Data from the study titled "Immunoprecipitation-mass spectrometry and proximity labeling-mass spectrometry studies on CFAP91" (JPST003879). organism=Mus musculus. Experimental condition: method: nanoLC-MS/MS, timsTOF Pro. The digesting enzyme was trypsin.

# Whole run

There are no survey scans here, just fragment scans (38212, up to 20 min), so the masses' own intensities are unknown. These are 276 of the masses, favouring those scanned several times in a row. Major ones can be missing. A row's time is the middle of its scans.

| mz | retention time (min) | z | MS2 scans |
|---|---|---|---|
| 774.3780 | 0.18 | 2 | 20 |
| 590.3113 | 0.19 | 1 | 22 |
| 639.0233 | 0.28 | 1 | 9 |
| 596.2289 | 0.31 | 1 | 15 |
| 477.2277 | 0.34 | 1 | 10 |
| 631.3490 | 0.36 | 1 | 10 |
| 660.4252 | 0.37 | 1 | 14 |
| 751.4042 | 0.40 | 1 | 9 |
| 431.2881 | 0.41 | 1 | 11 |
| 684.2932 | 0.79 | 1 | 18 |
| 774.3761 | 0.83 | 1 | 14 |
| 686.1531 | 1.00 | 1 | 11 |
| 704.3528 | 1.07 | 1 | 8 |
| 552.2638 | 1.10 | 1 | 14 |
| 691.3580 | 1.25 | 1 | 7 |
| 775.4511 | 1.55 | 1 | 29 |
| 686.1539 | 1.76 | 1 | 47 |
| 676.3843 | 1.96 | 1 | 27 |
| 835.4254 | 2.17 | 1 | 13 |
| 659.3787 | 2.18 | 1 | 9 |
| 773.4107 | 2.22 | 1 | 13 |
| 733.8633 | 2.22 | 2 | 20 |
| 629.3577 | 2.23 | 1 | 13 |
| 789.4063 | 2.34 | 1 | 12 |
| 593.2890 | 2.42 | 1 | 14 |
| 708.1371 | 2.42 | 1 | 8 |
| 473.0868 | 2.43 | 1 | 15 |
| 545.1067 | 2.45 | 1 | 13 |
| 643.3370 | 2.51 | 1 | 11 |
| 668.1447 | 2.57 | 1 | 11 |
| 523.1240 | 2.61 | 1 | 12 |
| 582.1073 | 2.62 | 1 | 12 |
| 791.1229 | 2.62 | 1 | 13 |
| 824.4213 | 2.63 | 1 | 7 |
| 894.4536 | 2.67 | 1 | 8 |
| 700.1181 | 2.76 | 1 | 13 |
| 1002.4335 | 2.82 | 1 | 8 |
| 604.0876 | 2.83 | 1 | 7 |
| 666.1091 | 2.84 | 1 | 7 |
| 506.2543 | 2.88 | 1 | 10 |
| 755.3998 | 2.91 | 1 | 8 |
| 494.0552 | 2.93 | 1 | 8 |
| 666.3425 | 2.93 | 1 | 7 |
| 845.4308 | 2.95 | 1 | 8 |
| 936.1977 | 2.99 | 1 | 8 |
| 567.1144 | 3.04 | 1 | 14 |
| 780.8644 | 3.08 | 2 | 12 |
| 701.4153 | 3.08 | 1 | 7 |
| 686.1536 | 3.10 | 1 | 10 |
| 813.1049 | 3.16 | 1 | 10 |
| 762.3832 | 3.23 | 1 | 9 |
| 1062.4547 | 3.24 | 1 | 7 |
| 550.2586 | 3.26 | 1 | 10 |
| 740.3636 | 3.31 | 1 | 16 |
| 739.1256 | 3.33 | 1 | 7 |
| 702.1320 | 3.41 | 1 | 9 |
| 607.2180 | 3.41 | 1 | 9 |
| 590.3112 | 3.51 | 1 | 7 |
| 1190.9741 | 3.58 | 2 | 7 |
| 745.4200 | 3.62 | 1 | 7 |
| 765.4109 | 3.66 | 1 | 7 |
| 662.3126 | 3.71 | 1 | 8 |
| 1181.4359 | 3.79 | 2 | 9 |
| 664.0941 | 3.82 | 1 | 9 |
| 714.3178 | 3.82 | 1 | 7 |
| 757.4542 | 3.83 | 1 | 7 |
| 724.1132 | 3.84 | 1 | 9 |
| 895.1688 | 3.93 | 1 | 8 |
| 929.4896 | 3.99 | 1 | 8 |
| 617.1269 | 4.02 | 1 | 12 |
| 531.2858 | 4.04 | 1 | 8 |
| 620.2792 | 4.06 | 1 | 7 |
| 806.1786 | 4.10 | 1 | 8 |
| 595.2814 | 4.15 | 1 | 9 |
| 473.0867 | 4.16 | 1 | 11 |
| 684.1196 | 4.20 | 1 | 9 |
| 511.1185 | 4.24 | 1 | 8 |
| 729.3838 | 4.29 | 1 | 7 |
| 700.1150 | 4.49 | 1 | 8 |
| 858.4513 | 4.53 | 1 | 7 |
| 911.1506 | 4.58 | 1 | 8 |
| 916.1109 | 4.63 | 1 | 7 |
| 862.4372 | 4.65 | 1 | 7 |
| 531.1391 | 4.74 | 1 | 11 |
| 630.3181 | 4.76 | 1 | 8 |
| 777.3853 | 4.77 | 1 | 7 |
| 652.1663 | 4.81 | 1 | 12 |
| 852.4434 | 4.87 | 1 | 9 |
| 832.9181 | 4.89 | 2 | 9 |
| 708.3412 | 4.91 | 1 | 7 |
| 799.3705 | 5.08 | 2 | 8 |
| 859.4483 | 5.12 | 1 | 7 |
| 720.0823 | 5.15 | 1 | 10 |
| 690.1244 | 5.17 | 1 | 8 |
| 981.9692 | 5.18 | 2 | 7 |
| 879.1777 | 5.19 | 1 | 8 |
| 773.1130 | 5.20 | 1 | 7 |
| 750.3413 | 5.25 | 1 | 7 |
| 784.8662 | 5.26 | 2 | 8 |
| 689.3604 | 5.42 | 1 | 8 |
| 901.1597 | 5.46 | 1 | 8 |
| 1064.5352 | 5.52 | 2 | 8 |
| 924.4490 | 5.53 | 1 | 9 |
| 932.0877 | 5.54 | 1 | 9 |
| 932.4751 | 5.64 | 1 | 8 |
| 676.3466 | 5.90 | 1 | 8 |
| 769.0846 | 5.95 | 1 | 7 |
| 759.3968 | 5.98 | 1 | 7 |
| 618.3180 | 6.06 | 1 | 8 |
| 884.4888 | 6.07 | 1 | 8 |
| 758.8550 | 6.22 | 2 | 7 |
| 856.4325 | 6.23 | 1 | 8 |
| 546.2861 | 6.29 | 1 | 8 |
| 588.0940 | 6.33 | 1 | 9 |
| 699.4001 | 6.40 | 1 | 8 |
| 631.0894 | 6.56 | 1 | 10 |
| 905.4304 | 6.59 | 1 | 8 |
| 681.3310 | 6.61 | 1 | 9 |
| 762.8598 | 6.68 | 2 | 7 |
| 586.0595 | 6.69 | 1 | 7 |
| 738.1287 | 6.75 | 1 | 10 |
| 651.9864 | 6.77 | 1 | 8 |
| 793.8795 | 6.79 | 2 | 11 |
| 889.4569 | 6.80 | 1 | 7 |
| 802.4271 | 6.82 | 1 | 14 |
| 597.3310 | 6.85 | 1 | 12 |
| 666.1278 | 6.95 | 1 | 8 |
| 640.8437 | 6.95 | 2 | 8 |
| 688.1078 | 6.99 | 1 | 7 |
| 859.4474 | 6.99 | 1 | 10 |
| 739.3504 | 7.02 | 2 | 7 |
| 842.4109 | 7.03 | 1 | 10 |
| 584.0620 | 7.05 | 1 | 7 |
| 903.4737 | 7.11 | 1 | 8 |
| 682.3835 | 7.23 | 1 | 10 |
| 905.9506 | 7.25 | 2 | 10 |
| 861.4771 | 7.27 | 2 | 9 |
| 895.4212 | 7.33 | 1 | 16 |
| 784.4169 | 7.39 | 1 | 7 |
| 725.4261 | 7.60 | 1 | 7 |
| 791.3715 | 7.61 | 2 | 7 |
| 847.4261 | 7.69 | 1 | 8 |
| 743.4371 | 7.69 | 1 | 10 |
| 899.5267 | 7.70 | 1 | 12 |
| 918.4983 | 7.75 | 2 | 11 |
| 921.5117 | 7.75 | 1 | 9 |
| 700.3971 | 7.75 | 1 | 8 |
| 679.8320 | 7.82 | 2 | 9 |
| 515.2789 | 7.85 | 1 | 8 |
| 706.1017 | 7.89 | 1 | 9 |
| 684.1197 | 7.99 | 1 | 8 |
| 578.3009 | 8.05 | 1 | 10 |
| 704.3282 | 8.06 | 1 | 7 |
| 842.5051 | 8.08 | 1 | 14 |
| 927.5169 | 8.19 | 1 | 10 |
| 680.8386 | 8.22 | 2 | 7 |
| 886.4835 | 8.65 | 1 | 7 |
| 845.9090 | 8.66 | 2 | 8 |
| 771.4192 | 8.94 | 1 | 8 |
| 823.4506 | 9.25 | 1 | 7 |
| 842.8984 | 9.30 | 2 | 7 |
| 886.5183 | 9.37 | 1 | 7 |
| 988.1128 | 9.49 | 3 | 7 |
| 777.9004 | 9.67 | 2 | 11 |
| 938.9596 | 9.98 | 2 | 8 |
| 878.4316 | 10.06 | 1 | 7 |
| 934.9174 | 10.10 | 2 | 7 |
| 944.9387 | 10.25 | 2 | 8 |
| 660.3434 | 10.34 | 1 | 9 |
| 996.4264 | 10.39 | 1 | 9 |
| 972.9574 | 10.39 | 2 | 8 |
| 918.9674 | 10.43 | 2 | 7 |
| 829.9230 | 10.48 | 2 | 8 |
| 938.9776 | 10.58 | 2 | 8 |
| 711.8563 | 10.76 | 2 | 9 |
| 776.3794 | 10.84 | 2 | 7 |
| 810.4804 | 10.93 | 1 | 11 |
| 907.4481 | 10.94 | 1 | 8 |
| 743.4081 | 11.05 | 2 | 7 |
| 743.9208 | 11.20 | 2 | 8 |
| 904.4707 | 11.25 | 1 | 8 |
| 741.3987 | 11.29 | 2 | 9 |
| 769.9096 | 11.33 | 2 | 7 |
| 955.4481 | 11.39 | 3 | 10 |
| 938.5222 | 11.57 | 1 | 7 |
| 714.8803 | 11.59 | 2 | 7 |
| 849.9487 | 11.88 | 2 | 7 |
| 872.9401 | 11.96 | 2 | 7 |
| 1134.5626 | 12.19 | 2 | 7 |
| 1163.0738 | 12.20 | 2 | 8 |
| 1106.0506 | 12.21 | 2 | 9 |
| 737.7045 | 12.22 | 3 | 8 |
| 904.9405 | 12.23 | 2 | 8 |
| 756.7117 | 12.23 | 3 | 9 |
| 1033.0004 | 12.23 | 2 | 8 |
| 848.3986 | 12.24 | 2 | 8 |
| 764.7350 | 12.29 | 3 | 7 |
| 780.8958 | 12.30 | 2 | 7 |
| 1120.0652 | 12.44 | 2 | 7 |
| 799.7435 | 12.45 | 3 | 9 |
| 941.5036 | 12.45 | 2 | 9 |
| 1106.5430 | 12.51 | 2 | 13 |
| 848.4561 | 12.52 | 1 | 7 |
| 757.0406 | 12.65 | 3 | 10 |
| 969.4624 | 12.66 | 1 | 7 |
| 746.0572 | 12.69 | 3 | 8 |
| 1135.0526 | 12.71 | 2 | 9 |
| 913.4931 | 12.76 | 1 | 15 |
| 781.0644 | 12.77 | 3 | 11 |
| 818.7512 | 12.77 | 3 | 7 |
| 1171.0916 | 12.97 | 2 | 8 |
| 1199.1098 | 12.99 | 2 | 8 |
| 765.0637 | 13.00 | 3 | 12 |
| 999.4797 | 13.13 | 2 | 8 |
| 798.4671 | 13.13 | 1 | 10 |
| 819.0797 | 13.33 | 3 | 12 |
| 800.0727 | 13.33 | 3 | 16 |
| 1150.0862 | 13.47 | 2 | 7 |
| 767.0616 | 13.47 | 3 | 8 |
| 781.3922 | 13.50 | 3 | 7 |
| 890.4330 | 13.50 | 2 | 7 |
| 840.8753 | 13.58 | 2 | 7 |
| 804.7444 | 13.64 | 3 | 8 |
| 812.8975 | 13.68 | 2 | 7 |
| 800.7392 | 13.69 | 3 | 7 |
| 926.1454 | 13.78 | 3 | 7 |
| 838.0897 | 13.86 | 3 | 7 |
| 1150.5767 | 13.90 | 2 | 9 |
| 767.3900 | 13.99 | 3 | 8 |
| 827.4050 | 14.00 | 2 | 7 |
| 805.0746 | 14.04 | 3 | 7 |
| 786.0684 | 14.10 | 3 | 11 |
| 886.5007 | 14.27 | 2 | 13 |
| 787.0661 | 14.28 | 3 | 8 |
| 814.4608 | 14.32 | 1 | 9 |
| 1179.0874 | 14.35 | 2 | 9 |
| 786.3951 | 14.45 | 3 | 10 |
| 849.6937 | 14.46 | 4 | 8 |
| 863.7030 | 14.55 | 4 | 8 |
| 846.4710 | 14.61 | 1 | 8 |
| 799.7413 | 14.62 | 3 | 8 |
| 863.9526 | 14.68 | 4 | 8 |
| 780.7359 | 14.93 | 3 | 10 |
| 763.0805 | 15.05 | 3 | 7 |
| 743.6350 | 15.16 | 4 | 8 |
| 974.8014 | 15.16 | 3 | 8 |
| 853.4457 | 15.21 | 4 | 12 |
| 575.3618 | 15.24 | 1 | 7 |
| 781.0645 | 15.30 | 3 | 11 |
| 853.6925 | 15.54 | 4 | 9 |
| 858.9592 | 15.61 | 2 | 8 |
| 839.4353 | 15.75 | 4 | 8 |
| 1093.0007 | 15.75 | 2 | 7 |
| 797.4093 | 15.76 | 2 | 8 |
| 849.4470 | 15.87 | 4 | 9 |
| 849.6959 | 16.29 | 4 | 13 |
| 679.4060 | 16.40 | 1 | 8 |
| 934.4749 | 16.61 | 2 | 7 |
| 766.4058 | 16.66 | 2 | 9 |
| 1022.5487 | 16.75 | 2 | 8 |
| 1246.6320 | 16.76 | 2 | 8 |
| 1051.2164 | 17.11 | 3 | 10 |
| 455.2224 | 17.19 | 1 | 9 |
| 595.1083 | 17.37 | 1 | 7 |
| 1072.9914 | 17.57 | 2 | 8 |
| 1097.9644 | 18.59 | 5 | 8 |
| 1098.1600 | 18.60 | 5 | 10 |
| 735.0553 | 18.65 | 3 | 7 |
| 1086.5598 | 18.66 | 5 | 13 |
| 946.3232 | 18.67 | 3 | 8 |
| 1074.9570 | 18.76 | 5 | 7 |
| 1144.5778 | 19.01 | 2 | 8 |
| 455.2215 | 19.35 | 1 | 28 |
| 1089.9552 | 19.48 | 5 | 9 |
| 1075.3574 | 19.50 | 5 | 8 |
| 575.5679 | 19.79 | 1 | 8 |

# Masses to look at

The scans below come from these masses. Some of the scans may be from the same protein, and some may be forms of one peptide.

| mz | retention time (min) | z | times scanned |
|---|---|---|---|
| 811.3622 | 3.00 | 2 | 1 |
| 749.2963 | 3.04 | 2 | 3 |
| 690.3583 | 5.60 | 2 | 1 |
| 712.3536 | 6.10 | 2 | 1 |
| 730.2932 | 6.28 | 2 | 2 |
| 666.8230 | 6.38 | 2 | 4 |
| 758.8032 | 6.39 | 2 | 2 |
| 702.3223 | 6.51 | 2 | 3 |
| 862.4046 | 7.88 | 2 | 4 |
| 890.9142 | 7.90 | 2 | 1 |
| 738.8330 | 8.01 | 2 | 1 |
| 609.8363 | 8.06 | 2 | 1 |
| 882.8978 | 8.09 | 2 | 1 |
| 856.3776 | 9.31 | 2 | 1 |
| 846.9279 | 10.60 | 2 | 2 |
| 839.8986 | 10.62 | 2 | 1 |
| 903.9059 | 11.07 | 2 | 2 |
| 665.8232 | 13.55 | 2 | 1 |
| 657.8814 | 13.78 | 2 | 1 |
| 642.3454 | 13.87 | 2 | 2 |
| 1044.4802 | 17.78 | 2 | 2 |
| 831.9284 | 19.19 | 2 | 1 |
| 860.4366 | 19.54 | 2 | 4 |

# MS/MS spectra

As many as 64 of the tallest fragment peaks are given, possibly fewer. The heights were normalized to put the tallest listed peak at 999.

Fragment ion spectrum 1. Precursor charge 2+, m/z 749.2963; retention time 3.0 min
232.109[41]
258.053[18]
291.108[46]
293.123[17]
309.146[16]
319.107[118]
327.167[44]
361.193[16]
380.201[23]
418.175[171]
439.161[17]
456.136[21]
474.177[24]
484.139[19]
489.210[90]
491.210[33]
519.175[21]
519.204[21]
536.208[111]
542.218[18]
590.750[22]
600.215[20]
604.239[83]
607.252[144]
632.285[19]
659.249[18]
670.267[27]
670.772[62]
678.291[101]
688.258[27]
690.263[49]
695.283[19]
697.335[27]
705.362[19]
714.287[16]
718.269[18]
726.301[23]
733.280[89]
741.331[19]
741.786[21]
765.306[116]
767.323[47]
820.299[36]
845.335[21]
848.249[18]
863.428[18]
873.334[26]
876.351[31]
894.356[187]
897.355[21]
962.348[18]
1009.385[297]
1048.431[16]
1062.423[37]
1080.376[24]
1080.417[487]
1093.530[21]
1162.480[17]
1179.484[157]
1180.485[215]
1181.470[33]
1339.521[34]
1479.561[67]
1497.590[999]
Candidate: [Carbamidomethyl]-TC[Carbamidomethyl]VADESAANC[Carbamidomethyl]DK (85%) or something else (15%)
Assigned peaks: 291.108 is a2, 319.107 is b2, 418.175 is b3, 489.210 is b4, 536.208 is y4, 604.239 is b5, 607.252 is y5, 670.267 is y12^2, 678.291 is y6, 733.280 is b6, 765.306 is y7, 820.299 is b7, 873.334 is b8-H2O, 876.351 is y8-H2O, 894.356 is y8, 1009.385 is y9, 1062.423 is y10-H2O, 1080.417 is y10, 1162.480 is y11-NH3, 1179.484 is y11, 1180.485 is y11 M+1, 1339.521 is y12, 1497.590 is p

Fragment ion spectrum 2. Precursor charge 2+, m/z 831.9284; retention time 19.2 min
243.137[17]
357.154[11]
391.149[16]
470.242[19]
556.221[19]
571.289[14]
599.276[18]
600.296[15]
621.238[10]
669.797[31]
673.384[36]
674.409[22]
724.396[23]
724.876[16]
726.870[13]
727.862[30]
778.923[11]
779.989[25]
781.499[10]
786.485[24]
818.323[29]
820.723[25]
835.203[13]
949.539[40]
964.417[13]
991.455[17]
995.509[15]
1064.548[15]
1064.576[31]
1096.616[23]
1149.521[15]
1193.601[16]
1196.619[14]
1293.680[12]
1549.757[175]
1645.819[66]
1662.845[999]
Candidate: LPC[Carbamidomethyl]VEDYLSAILNR (90%)
Assigned peaks: 470.242 is b4, 571.289 is a5, 599.276 is b5, 726.870 is y12^2, 786.485 is y7, 949.539 is y8, 1064.576 is y9, 1193.601 is y10, 1549.757 is y13, 1662.845 is p

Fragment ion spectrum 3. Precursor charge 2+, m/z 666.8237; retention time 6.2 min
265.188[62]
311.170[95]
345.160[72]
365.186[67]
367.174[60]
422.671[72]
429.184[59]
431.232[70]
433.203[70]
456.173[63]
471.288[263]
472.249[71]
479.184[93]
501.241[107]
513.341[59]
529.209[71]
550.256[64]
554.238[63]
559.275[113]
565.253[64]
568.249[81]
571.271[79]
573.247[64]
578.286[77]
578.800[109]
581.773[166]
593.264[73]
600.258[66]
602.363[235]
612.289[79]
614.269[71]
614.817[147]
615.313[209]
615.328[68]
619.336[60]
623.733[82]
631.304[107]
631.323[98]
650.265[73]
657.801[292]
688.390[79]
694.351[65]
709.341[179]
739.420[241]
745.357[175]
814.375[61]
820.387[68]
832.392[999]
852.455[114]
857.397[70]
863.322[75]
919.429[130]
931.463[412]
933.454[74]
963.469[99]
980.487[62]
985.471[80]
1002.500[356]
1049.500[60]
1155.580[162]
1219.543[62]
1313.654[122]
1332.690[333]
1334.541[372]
Candidate: IGC[Carbamidomethyl]AVSNC[Carbamidomethyl]PNLK (99%)
Assigned peaks: 471.288 is y4, 501.241 is b5, 573.247 is y10-NH3^2, 581.773 is y10^2, 631.323 is y5, 657.801 is p-H2O^2, 745.357 is y6, 814.375 is y7-H2O, 832.392 is y7, 931.463 is y8, 985.471 is y9-NH3, 1002.500 is y9, 1219.543 is y11

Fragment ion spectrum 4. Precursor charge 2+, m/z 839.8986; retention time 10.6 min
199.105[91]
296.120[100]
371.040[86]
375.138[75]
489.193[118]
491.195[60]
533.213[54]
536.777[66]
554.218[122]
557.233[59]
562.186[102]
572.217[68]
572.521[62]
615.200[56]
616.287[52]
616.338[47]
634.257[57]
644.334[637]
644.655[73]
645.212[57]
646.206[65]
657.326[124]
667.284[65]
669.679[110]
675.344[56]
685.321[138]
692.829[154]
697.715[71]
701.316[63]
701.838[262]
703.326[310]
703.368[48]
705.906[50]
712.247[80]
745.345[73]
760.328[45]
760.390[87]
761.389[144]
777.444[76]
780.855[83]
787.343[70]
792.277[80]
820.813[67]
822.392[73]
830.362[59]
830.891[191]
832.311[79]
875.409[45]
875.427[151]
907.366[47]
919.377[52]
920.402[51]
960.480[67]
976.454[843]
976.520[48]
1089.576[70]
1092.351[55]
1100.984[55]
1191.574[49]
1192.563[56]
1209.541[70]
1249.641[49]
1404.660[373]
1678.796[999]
Candidate: EFDPTITDGSLSGPSR (99%)
Assigned peaks: 489.193 is b4, 616.338 is y6, 644.334 is y13^2, 685.321 is b6-H2O, 692.829 is y14-H2O^2, 701.838 is y14^2, 703.326 is b6, 703.368 is y7, 760.390 is y8, 830.891 is p-H2O^2, 875.409 is y9, 976.454 is y10

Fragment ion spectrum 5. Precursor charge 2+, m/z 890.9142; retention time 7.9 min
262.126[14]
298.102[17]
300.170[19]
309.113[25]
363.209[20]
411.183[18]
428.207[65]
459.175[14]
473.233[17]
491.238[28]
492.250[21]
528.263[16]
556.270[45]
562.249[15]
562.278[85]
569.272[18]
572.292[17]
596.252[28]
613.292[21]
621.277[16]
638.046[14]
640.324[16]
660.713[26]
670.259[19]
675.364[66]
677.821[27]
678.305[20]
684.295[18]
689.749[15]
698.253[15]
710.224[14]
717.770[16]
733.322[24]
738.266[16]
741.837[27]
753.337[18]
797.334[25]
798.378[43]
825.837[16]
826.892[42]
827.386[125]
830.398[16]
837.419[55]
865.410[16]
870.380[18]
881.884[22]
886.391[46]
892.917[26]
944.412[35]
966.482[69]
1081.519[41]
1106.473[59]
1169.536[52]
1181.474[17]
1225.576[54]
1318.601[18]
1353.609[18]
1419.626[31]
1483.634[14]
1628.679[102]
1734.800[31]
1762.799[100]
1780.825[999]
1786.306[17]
Candidate: [Carbamidomethyl]-AGLEQGSDAGYLAESQK (85%) or something else (15%)
Assigned peaks: 428.207 is b4, 473.233 is y4-H2O, 491.238 is y4, 556.270 is b5, 562.278 is y5, 613.292 is b6, 675.364 is y6, 733.322 is y14-NH3^2, 741.837 is y14^2, 797.334 is b8-H2O, 798.378 is y15^2, 826.892 is y16^2, 886.391 is b9, 966.482 is y9, 1081.519 is y10, 1106.473 is b11, 1225.576 is y12, 1353.609 is y13, 1419.626 is b14, 1780.825 is p

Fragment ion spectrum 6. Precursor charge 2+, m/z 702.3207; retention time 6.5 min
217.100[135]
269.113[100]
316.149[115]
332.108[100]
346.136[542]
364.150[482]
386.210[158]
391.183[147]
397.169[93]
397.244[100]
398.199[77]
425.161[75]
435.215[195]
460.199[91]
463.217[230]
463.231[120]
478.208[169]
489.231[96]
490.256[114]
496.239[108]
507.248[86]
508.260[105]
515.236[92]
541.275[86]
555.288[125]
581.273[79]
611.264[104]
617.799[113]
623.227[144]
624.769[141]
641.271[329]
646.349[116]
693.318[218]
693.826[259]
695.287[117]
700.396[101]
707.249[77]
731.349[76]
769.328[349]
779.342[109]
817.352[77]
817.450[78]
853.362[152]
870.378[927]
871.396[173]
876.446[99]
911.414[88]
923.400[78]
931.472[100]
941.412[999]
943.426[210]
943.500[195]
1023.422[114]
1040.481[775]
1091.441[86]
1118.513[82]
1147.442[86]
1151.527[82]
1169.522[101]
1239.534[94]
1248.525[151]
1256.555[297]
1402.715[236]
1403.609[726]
Candidate: FSEVATQYSEDK (99%)
Assigned peaks: 217.100 is b2-H2O, 316.149 is internal-SEV, 332.108 is internal-SED, 346.136 is b3-H2O, 364.150 is b3, 391.183 is y3, 460.199 is y4-H2O, 463.217 is b4, 478.208 is y4, 641.271 is y5, 693.318 is p-H2O^2, 693.826 is p-H2O^2 M+1, 769.328 is y6, 853.362 is y7-NH3, 870.378 is y7, 923.400 is y8-H2O, 941.412 is y8, 1040.481 is y9, 1151.527 is y10-H2O, 1169.522 is y10, 1239.534 is y11-NH3, 1256.555 is y11

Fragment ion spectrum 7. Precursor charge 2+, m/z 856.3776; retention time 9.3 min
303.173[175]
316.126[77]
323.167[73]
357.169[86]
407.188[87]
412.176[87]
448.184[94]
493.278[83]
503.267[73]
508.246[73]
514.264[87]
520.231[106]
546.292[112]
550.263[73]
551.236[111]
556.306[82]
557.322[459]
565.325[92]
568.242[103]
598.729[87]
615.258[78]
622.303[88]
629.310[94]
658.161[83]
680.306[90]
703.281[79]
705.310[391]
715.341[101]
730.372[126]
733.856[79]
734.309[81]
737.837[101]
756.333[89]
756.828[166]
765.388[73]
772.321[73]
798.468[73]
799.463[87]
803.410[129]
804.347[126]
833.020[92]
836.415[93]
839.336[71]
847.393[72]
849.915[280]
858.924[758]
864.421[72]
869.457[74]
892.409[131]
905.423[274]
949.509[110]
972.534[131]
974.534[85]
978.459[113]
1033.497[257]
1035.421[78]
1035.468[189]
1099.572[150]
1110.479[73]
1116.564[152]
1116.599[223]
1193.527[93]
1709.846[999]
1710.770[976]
Candidate: SLC[Carbamidomethyl]SASAGSDDQSLWK (90%)
Assigned peaks: 448.184 is b4, 734.309 is b8, 756.333 is y14^2, 804.347 is y15-NH3^2, 847.393 is p-H2O^2, 978.459 is y8, 1035.468 is y9, 1193.527 is y11

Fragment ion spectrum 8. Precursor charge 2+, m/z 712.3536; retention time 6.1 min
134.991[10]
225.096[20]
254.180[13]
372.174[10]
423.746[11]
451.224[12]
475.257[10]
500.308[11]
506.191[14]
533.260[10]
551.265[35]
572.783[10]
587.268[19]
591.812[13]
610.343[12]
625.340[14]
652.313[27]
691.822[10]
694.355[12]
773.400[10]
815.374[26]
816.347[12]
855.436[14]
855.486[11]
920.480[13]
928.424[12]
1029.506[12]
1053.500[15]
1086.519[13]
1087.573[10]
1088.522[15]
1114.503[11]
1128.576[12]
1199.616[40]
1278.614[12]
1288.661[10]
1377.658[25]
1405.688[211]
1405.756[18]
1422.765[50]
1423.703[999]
Candidate: HSLGTLYTTSTDK (90%)
Assigned peaks: 225.096 is b2, 551.265 is y5, 572.783 is b11-H2O^2, 652.313 is y6, 815.374 is y7, 855.436 is b8-H2O, 1029.506 is y9, 1086.519 is y10, 1199.616 is y11, 1423.703 is p

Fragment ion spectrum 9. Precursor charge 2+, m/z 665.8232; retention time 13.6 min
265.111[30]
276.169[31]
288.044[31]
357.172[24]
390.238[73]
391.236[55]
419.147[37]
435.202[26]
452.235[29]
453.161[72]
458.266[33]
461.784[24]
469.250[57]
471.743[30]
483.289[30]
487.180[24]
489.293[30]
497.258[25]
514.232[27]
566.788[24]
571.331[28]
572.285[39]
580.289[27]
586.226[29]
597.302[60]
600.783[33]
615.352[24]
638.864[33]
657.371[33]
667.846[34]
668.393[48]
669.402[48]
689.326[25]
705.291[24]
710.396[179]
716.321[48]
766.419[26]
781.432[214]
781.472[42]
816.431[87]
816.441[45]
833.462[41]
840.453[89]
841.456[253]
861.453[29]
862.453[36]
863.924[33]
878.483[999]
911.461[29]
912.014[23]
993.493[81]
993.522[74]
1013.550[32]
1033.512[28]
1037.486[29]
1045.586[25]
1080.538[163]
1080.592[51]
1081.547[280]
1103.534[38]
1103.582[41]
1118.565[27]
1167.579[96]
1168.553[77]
Candidate: YSSDPALQFFR (99%)
Assigned peaks: 452.235 is y3-NH3, 453.161 is b4, 469.250 is y3, 497.258 is y8^2, 580.289 is y4-NH3, 710.396 is y5, 716.321 is b7-H2O, 781.432 is y6, 861.453 is y7-NH3, 878.483 is y7, 993.522 is y8, 1080.538 is y9, 1167.579 is y10

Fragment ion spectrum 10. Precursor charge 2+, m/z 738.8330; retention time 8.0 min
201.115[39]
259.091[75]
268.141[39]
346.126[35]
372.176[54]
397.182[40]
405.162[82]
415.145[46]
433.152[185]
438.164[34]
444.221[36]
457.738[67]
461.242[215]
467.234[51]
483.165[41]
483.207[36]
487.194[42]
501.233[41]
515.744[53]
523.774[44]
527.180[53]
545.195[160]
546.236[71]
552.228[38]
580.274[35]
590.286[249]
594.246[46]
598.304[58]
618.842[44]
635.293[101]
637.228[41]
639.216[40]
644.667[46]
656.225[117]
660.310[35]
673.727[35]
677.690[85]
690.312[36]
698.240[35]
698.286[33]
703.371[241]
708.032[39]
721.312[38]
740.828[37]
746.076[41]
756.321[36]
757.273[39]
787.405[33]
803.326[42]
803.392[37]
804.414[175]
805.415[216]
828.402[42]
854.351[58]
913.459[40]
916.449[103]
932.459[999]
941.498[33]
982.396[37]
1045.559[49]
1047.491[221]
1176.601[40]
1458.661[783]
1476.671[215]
Candidate: QDWDQTIETGQR (99%)
Assigned peaks: 444.221 is y4-NH3, 457.738 is y8-H2O^2, 461.242 is y4, 515.744 is y9-NH3^2, 527.180 is b4-H2O, 545.195 is b4, 590.286 is y5, 656.225 is b5-NH3, 703.371 is y6, 757.273 is b6-NH3, 804.414 is y7, 932.459 is y8, 1047.491 is y9

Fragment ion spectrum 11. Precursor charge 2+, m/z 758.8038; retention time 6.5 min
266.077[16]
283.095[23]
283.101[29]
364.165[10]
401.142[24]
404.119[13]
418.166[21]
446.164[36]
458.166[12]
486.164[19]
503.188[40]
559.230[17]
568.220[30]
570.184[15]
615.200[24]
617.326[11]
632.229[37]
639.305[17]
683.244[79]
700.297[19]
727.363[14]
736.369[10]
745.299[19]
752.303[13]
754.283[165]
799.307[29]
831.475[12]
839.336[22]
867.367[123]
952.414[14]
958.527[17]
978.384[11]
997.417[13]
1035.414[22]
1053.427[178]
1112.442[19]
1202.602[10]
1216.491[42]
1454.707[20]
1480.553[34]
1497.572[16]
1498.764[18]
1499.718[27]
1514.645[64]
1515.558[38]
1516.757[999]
Candidate: [Carbamidomethyl]-ENYGELADC[Carbamidomethyl]C[Carbamidomethyl]TK (55%) or E[Carbamidomethyl]NYGELADC[Carbamidomethyl]C[Carbamidomethyl]TK (15%) or something else (30%)
Assigned peaks (top candidate): 283.101 is b2-H2O, 446.164 is b3-H2O, 503.188 is b4-H2O, 568.220 is y4, 632.229 is b5-H2O, 683.244 is y5, 754.283 is y6, 867.367 is y7, 1035.414 is y9-H2O, 1053.427 is y9, 1216.491 is y10

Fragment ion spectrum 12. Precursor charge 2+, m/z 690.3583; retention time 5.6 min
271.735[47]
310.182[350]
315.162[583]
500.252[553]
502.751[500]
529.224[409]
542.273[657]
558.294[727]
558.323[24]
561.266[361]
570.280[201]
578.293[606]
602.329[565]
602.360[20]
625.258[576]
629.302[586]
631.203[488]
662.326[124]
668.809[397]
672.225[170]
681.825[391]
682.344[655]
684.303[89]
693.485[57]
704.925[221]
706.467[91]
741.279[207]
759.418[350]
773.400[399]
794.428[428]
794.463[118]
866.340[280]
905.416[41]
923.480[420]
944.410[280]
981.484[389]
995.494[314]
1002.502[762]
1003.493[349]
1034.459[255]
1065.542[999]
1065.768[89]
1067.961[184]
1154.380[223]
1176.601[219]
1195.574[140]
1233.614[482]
Candidate: KE[Carbamidomethyl]AAENSLVAYK (35%) or K[Carbamidomethyl]EAAENSLVAYK (5%) or [Carbamidomethyl]-KEAAENSLVAYK (5%) or something else (55%)
Assigned peaks (top candidate): 315.162 is b2, 500.252 is b9^2, 794.428 is y7, 923.480 is y8, 981.484 is b9-H2O, 1065.542 is y10, 1233.614 is b11

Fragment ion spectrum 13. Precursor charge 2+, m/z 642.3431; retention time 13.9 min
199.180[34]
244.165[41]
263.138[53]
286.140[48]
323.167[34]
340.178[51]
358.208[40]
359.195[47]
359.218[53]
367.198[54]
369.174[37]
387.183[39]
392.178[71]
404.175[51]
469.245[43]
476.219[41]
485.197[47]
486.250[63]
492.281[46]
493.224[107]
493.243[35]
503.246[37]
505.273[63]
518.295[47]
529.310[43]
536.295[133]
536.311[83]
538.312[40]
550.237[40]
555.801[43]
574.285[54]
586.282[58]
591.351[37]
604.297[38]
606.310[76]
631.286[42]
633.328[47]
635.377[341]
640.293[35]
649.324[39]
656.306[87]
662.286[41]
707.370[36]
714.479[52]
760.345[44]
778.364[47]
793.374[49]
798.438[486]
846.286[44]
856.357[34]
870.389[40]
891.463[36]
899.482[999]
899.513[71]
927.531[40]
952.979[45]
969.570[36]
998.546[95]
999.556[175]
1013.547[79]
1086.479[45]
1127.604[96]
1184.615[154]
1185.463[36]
Candidate: VGEVTYVELFK (99%)
Assigned peaks: 263.138 is internal-YV, 286.140 is b3, 367.198 is b4-H2O, 392.178 is internal-YVE, 486.250 is b5, 518.295 is y4-H2O, 536.311 is y4, 635.377 is y5, 649.324 is b6, 798.438 is y6, 899.482 is y7, 998.546 is y8, 1127.604 is y9, 1184.615 is y10

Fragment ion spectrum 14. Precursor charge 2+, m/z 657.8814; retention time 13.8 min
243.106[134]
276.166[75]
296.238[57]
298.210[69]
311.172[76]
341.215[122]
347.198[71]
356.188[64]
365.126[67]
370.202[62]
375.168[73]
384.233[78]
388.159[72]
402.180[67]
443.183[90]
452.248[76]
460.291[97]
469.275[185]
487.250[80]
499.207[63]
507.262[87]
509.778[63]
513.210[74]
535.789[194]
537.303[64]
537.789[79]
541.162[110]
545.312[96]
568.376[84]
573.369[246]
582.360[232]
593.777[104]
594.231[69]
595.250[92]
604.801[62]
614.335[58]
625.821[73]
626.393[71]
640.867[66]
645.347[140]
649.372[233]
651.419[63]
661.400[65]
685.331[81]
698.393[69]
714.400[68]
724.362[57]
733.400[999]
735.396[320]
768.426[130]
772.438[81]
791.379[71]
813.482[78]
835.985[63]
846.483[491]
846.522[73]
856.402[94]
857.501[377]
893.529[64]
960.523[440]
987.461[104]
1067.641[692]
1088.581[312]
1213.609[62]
Candidate: LLQNLC[Carbamidomethyl]LLATR (99%)
Assigned peaks: 243.106 is internal-QN, 276.166 is y2, 298.210 is internal-LLA, 347.198 is y3, 452.248 is b4-NH3, 460.291 is y4, 469.275 is b4, 535.789 is y9-H2O^2, 573.369 is y5, 582.360 is b5, 649.372 is p-NH3^2, 733.400 is y6, 846.483 is y7, 960.523 is y8, 1088.581 is y9

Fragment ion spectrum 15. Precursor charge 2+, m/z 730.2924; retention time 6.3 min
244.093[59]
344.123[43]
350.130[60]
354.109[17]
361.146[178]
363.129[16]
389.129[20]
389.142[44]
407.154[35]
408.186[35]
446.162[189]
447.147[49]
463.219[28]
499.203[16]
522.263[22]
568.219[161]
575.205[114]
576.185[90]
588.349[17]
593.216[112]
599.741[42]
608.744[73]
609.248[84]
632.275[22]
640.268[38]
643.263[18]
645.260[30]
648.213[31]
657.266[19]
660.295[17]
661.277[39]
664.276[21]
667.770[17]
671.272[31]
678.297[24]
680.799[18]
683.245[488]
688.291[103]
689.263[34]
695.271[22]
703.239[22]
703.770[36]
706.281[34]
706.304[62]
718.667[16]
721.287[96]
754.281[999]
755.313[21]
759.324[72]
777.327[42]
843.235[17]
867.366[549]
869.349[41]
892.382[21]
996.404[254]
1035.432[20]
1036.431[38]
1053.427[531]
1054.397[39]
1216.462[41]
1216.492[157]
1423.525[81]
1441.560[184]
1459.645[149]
Candidate: ENYGELADC[Carbamidomethyl]C[Carbamidomethyl]TK (99%)
Assigned peaks: 244.093 is b2, 350.130 is internal-YGE, 389.142 is b3-H2O, 407.154 is b3, 408.186 is y3, 446.162 is b4-H2O, 447.147 is b4-NH3, 463.219 is internal-YGEL, 568.219 is y4, 575.205 is b5-H2O, 576.185 is b5-NH3, 593.216 is b5, 599.741 is y10-H2O^2, 608.744 is y10^2, 609.248 is y10^2 M+1, 683.245 is y5, 688.291 is b6-H2O, 706.304 is b6, 721.287 is p-H2O^2, 754.281 is y6, 759.324 is b7-H2O, 777.327 is b7, 867.366 is y7, 996.404 is y8, 1053.427 is y9, 1216.492 is y10

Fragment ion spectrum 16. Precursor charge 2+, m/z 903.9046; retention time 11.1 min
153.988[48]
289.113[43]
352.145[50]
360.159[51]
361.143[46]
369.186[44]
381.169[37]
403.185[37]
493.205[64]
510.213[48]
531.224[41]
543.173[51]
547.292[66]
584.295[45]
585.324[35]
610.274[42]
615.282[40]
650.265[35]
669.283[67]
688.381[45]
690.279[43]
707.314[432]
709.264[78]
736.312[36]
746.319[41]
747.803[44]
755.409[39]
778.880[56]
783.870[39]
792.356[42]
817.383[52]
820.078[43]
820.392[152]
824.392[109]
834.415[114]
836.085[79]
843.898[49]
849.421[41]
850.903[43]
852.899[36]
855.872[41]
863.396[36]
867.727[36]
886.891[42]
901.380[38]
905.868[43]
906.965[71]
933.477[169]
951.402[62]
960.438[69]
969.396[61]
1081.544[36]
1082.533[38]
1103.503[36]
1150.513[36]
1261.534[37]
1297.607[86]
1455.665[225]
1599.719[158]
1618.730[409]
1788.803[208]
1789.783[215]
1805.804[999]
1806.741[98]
Candidate: STYGTGC[Carbamidomethyl]FLLC[Carbamidomethyl]NTGQK (90%)
Assigned peaks: 352.145 is b3, 510.213 is b5, 547.292 is y5, 690.279 is y6-NH3, 707.314 is y6, 709.264 is b7-H2O, 820.392 is y7, 933.477 is y8, 969.396 is b9-H2O, 1297.607 is y11, 1455.665 is y13, 1618.730 is y14

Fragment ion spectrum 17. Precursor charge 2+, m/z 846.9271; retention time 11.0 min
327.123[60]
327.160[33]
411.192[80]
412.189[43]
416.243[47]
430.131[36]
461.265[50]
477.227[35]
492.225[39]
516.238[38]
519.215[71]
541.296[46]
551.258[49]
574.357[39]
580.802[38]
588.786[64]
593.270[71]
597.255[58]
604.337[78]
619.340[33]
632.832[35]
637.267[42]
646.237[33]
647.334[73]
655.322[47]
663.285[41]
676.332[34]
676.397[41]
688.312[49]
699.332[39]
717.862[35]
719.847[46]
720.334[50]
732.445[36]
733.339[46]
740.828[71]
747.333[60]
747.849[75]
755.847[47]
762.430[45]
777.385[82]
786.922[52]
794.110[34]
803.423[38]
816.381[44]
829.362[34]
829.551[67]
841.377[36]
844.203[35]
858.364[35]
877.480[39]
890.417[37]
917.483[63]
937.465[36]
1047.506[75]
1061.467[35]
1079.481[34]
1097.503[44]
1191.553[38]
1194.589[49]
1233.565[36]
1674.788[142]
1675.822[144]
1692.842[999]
Candidate: FLSGELENAQSTLQR (90%)
Assigned peaks: 516.238 is b5-H2O, 604.337 is y5, 619.340 is a6, 647.334 is b6, 803.423 is y7, 890.417 is b8, 1692.842 is p

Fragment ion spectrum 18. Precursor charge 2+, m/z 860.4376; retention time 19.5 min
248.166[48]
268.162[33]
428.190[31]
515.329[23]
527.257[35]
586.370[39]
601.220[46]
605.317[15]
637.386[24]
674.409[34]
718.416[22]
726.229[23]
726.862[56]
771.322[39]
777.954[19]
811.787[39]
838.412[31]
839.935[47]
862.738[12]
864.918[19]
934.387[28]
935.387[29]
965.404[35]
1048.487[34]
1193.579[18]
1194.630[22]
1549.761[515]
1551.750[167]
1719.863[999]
Against scan 2, the neutral mass is about 57.02 Da heavier. The peaks in common include that scan's y10, y12^2 and y13. Shifted by that mass: that scan's b4 to 527.257.
Candidate: [Carbamidomethyl]-LPC[Carbamidomethyl]VEDYLSAILNR (90%)
Assigned peaks: 268.162 is b2, 428.190 is b3, 515.329 is y4, 527.257 is b4, 586.370 is y5, 601.220 is internal-PC[Carbamidomethyl]VED, 726.862 is y12^2, 771.322 is b6, 934.387 is b7, 935.387 is b7 M+1, 1193.579 is y10, 1549.761 is y13, 1719.863 is p

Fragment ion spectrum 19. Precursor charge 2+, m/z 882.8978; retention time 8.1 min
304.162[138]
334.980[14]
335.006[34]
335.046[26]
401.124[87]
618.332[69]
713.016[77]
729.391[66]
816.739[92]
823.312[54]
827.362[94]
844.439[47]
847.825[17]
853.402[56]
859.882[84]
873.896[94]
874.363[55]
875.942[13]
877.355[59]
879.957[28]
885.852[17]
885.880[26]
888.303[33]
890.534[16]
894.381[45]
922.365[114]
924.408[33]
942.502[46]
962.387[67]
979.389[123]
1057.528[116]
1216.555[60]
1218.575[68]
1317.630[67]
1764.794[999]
Candidate: C[Carbamidomethyl]SSITC[Carbamidomethyl]NVGGPTNLER (90%)
Assigned peaks: 304.162 is y2, 729.391 is y6, 823.312 is b7, 873.896 is p-H2O^2, 894.381 is a8, 922.365 is b8, 942.502 is y9, 962.387 is b9-NH3, 979.389 is b9, 1216.555 is y11, 1317.630 is y12, 1764.794 is p

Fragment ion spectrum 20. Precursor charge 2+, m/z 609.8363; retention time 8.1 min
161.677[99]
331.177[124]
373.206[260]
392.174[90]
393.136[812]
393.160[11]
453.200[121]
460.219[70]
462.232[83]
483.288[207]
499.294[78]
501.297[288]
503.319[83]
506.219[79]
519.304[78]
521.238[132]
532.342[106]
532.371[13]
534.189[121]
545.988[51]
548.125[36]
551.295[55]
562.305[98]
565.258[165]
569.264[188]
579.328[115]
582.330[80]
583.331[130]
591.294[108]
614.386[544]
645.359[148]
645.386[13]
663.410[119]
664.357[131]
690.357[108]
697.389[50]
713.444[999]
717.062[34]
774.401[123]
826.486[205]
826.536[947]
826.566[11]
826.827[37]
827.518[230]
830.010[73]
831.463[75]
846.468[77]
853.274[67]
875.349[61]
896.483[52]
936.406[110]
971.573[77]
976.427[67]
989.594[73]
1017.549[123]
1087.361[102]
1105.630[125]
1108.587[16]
Candidate: [Carbamidomethyl]-GDYLVLKPEK (65%) or GD[Carbamidomethyl]YLVLKPEK (5%) or something else (30%)
Assigned peaks (top candidate): 373.206 is y3, 393.136 is b3, 483.288 is y4-H2O, 501.297 is y4, 506.219 is b4, 614.386 is y5, 713.444 is y6, 826.536 is y7, 846.468 is b7, 971.573 is y8-H2O, 989.594 is y8

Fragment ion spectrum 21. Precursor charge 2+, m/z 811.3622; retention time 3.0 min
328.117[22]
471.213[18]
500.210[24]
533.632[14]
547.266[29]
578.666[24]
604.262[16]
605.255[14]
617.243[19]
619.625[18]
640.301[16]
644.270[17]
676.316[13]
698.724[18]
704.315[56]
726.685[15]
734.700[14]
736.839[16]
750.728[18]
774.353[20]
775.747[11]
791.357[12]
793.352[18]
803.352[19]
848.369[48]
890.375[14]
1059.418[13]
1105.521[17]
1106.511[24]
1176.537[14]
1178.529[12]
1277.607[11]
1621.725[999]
Candidate: NTETASGIGDEDREK (90%)
Assigned peaks: 328.117 is b3-NH3, 604.262 is b6, 676.316 is y5, 774.353 is b8, 791.357 is y6, 848.369 is y7, 1105.521 is y10, 1176.537 is y11, 1277.607 is y12, 1621.725 is p

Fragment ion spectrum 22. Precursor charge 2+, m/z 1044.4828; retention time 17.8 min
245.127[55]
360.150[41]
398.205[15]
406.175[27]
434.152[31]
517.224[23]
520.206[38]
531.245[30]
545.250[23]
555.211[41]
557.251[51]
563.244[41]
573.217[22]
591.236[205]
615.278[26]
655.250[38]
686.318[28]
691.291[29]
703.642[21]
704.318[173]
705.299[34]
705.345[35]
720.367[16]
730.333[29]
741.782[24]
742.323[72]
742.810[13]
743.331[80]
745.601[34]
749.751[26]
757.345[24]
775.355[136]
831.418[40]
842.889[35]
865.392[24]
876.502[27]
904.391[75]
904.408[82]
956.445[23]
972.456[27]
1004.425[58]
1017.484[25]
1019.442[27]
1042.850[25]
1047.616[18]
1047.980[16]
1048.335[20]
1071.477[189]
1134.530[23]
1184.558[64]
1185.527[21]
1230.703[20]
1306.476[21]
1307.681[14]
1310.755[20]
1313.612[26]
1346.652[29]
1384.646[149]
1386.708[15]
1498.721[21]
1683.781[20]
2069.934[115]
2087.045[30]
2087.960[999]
Candidate: AAFDDAIAELDTLSEESYK (99%)
Assigned peaks: 520.206 is b5, 563.244 is a6, 573.217 is b6-H2O, 591.236 is b6, 686.318 is b7-H2O, 704.318 is b7, 742.323 is y6, 757.345 is b8-H2O, 775.355 is b8, 904.408 is b9, 956.445 is y8, 1017.484 is b10, 1071.477 is y9, 1184.558 is y10, 1313.612 is y11, 1346.652 is b13, 1384.646 is y12, 1683.781 is y15, 2087.960 is p

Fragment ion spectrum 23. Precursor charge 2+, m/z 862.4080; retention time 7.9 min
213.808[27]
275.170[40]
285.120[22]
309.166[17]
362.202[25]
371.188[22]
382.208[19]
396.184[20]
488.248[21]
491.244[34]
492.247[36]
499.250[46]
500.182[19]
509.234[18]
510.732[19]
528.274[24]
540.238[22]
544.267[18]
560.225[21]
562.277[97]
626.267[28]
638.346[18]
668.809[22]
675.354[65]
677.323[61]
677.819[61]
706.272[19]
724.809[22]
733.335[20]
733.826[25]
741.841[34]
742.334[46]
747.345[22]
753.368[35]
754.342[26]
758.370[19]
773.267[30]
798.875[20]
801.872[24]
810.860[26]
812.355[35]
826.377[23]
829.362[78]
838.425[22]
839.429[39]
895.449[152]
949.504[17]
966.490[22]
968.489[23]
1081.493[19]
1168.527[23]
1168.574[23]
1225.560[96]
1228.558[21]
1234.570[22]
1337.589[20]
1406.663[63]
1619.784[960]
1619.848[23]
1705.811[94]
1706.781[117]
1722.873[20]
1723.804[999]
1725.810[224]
Compared with scan 5, the neutral mass is about 57.01 Da lighter. Recurring here: scan 5's y4, y5, y6, y9, y12 and y14^2. Moved by the same mass: that scan's b4 to 371.188, b5 to 499.250, b9 to 829.362.
Candidate: AGLEQGSDAGYLAESQK (99%)
Assigned peaks: 275.170 is y2, 362.202 is y3, 371.188 is b4, 491.244 is y4, 499.250 is b5, 544.267 is y5-H2O, 562.277 is y5, 626.267 is b7-NH3, 668.809 is y13-NH3^2, 675.354 is y6, 677.323 is y13^2, 677.819 is y13^2 M+1, 733.335 is y14-NH3^2, 741.841 is y14^2, 812.355 is b9-NH3, 829.362 is b9, 838.425 is y7, 895.449 is y8, 966.490 is y9, 1168.527 is y11, 1225.560 is y12, 1723.804 is p

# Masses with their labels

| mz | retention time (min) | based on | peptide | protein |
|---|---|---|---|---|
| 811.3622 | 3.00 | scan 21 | NTETASGIGDEDREK | Tulp2 |
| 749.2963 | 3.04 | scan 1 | [Carbamidomethyl]-TC[Carbamidomethyl]VADESAANC[Carbamidomethyl]DK | Alb |
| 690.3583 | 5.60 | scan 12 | KE[Carbamidomethyl]AAENSLVAYK (only a guess) | Ywhae, if the peptide is right |
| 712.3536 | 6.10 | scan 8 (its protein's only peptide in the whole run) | HSLGTLYTTSTDK | Fbxw9 (rests on one peptide) |
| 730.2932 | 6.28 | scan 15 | ENYGELADC[Carbamidomethyl]C[Carbamidomethyl]TK | Alb |
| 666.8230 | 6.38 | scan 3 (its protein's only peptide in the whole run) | IGC[Carbamidomethyl]AVSNC[Carbamidomethyl]PNLK | Glipr1l1 (rests on one peptide) |
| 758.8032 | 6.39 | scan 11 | [Carbamidomethyl]-ENYGELADC[Carbamidomethyl]C[Carbamidomethyl]TK (uncertain) | Alb, if the peptide is right |
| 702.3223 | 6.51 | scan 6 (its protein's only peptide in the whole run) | FSEVATQYSEDK | Pin4 (rests on one peptide) |
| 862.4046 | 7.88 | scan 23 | AGLEQGSDAGYLAESQK | Hadha |
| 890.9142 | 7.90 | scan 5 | [Carbamidomethyl]-AGLEQGSDAGYLAESQK | Hadha |
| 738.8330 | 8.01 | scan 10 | QDWDQTIETGQR | Ttc21a |
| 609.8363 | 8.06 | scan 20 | [Carbamidomethyl]-GDYLVLKPEK (uncertain) | L2hgdh, if the peptide is right |
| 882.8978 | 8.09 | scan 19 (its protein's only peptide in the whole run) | C[Carbamidomethyl]SSITC[Carbamidomethyl]NVGGPTNLER | Gml2 (rests on one peptide) |
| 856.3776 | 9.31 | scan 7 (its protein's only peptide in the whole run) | SLC[Carbamidomethyl]SASAGSDDQSLWK | Stim1 (rests on one peptide) |
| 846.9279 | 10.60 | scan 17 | FLSGELENAQSTLQR | Ttc21a |
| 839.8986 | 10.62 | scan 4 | EFDPTITDGSLSGPSR | Cald1 |
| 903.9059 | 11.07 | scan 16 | STYGTGC[Carbamidomethyl]FLLC[Carbamidomethyl]NTGQK | Gykl1 |
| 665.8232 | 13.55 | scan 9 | YSSDPALQFFR | Ttc21a |
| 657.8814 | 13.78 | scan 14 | LLQNLC[Carbamidomethyl]LLATR | Ttc21a |
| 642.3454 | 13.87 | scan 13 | VGEVTYVELFK | Myef2 |
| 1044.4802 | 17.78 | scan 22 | AAFDDAIAELDTLSEESYK | Ywhae |
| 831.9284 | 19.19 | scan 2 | LPC[Carbamidomethyl]VEDYLSAILNR | Alb |
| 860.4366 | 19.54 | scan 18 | [Carbamidomethyl]-LPC[Carbamidomethyl]VEDYLSAILNR | Alb |

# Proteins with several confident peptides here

- Scans 1, 2, 15 and 18: 3 peptides of Albumin (Alb, P07724). These scans cover residues 76-88, 106-117 and 470-483 of its 608 residues. Scan 11 may belong here too.
- Scans 9, 10, 14 and 17: 4 peptides of Tetratricopeptide repeat protein 21A (Ttc21a, Q8C0S4). These scans cover residues 35-45, 228-239, 505-519 and 1122-1132 of its 1314 residues.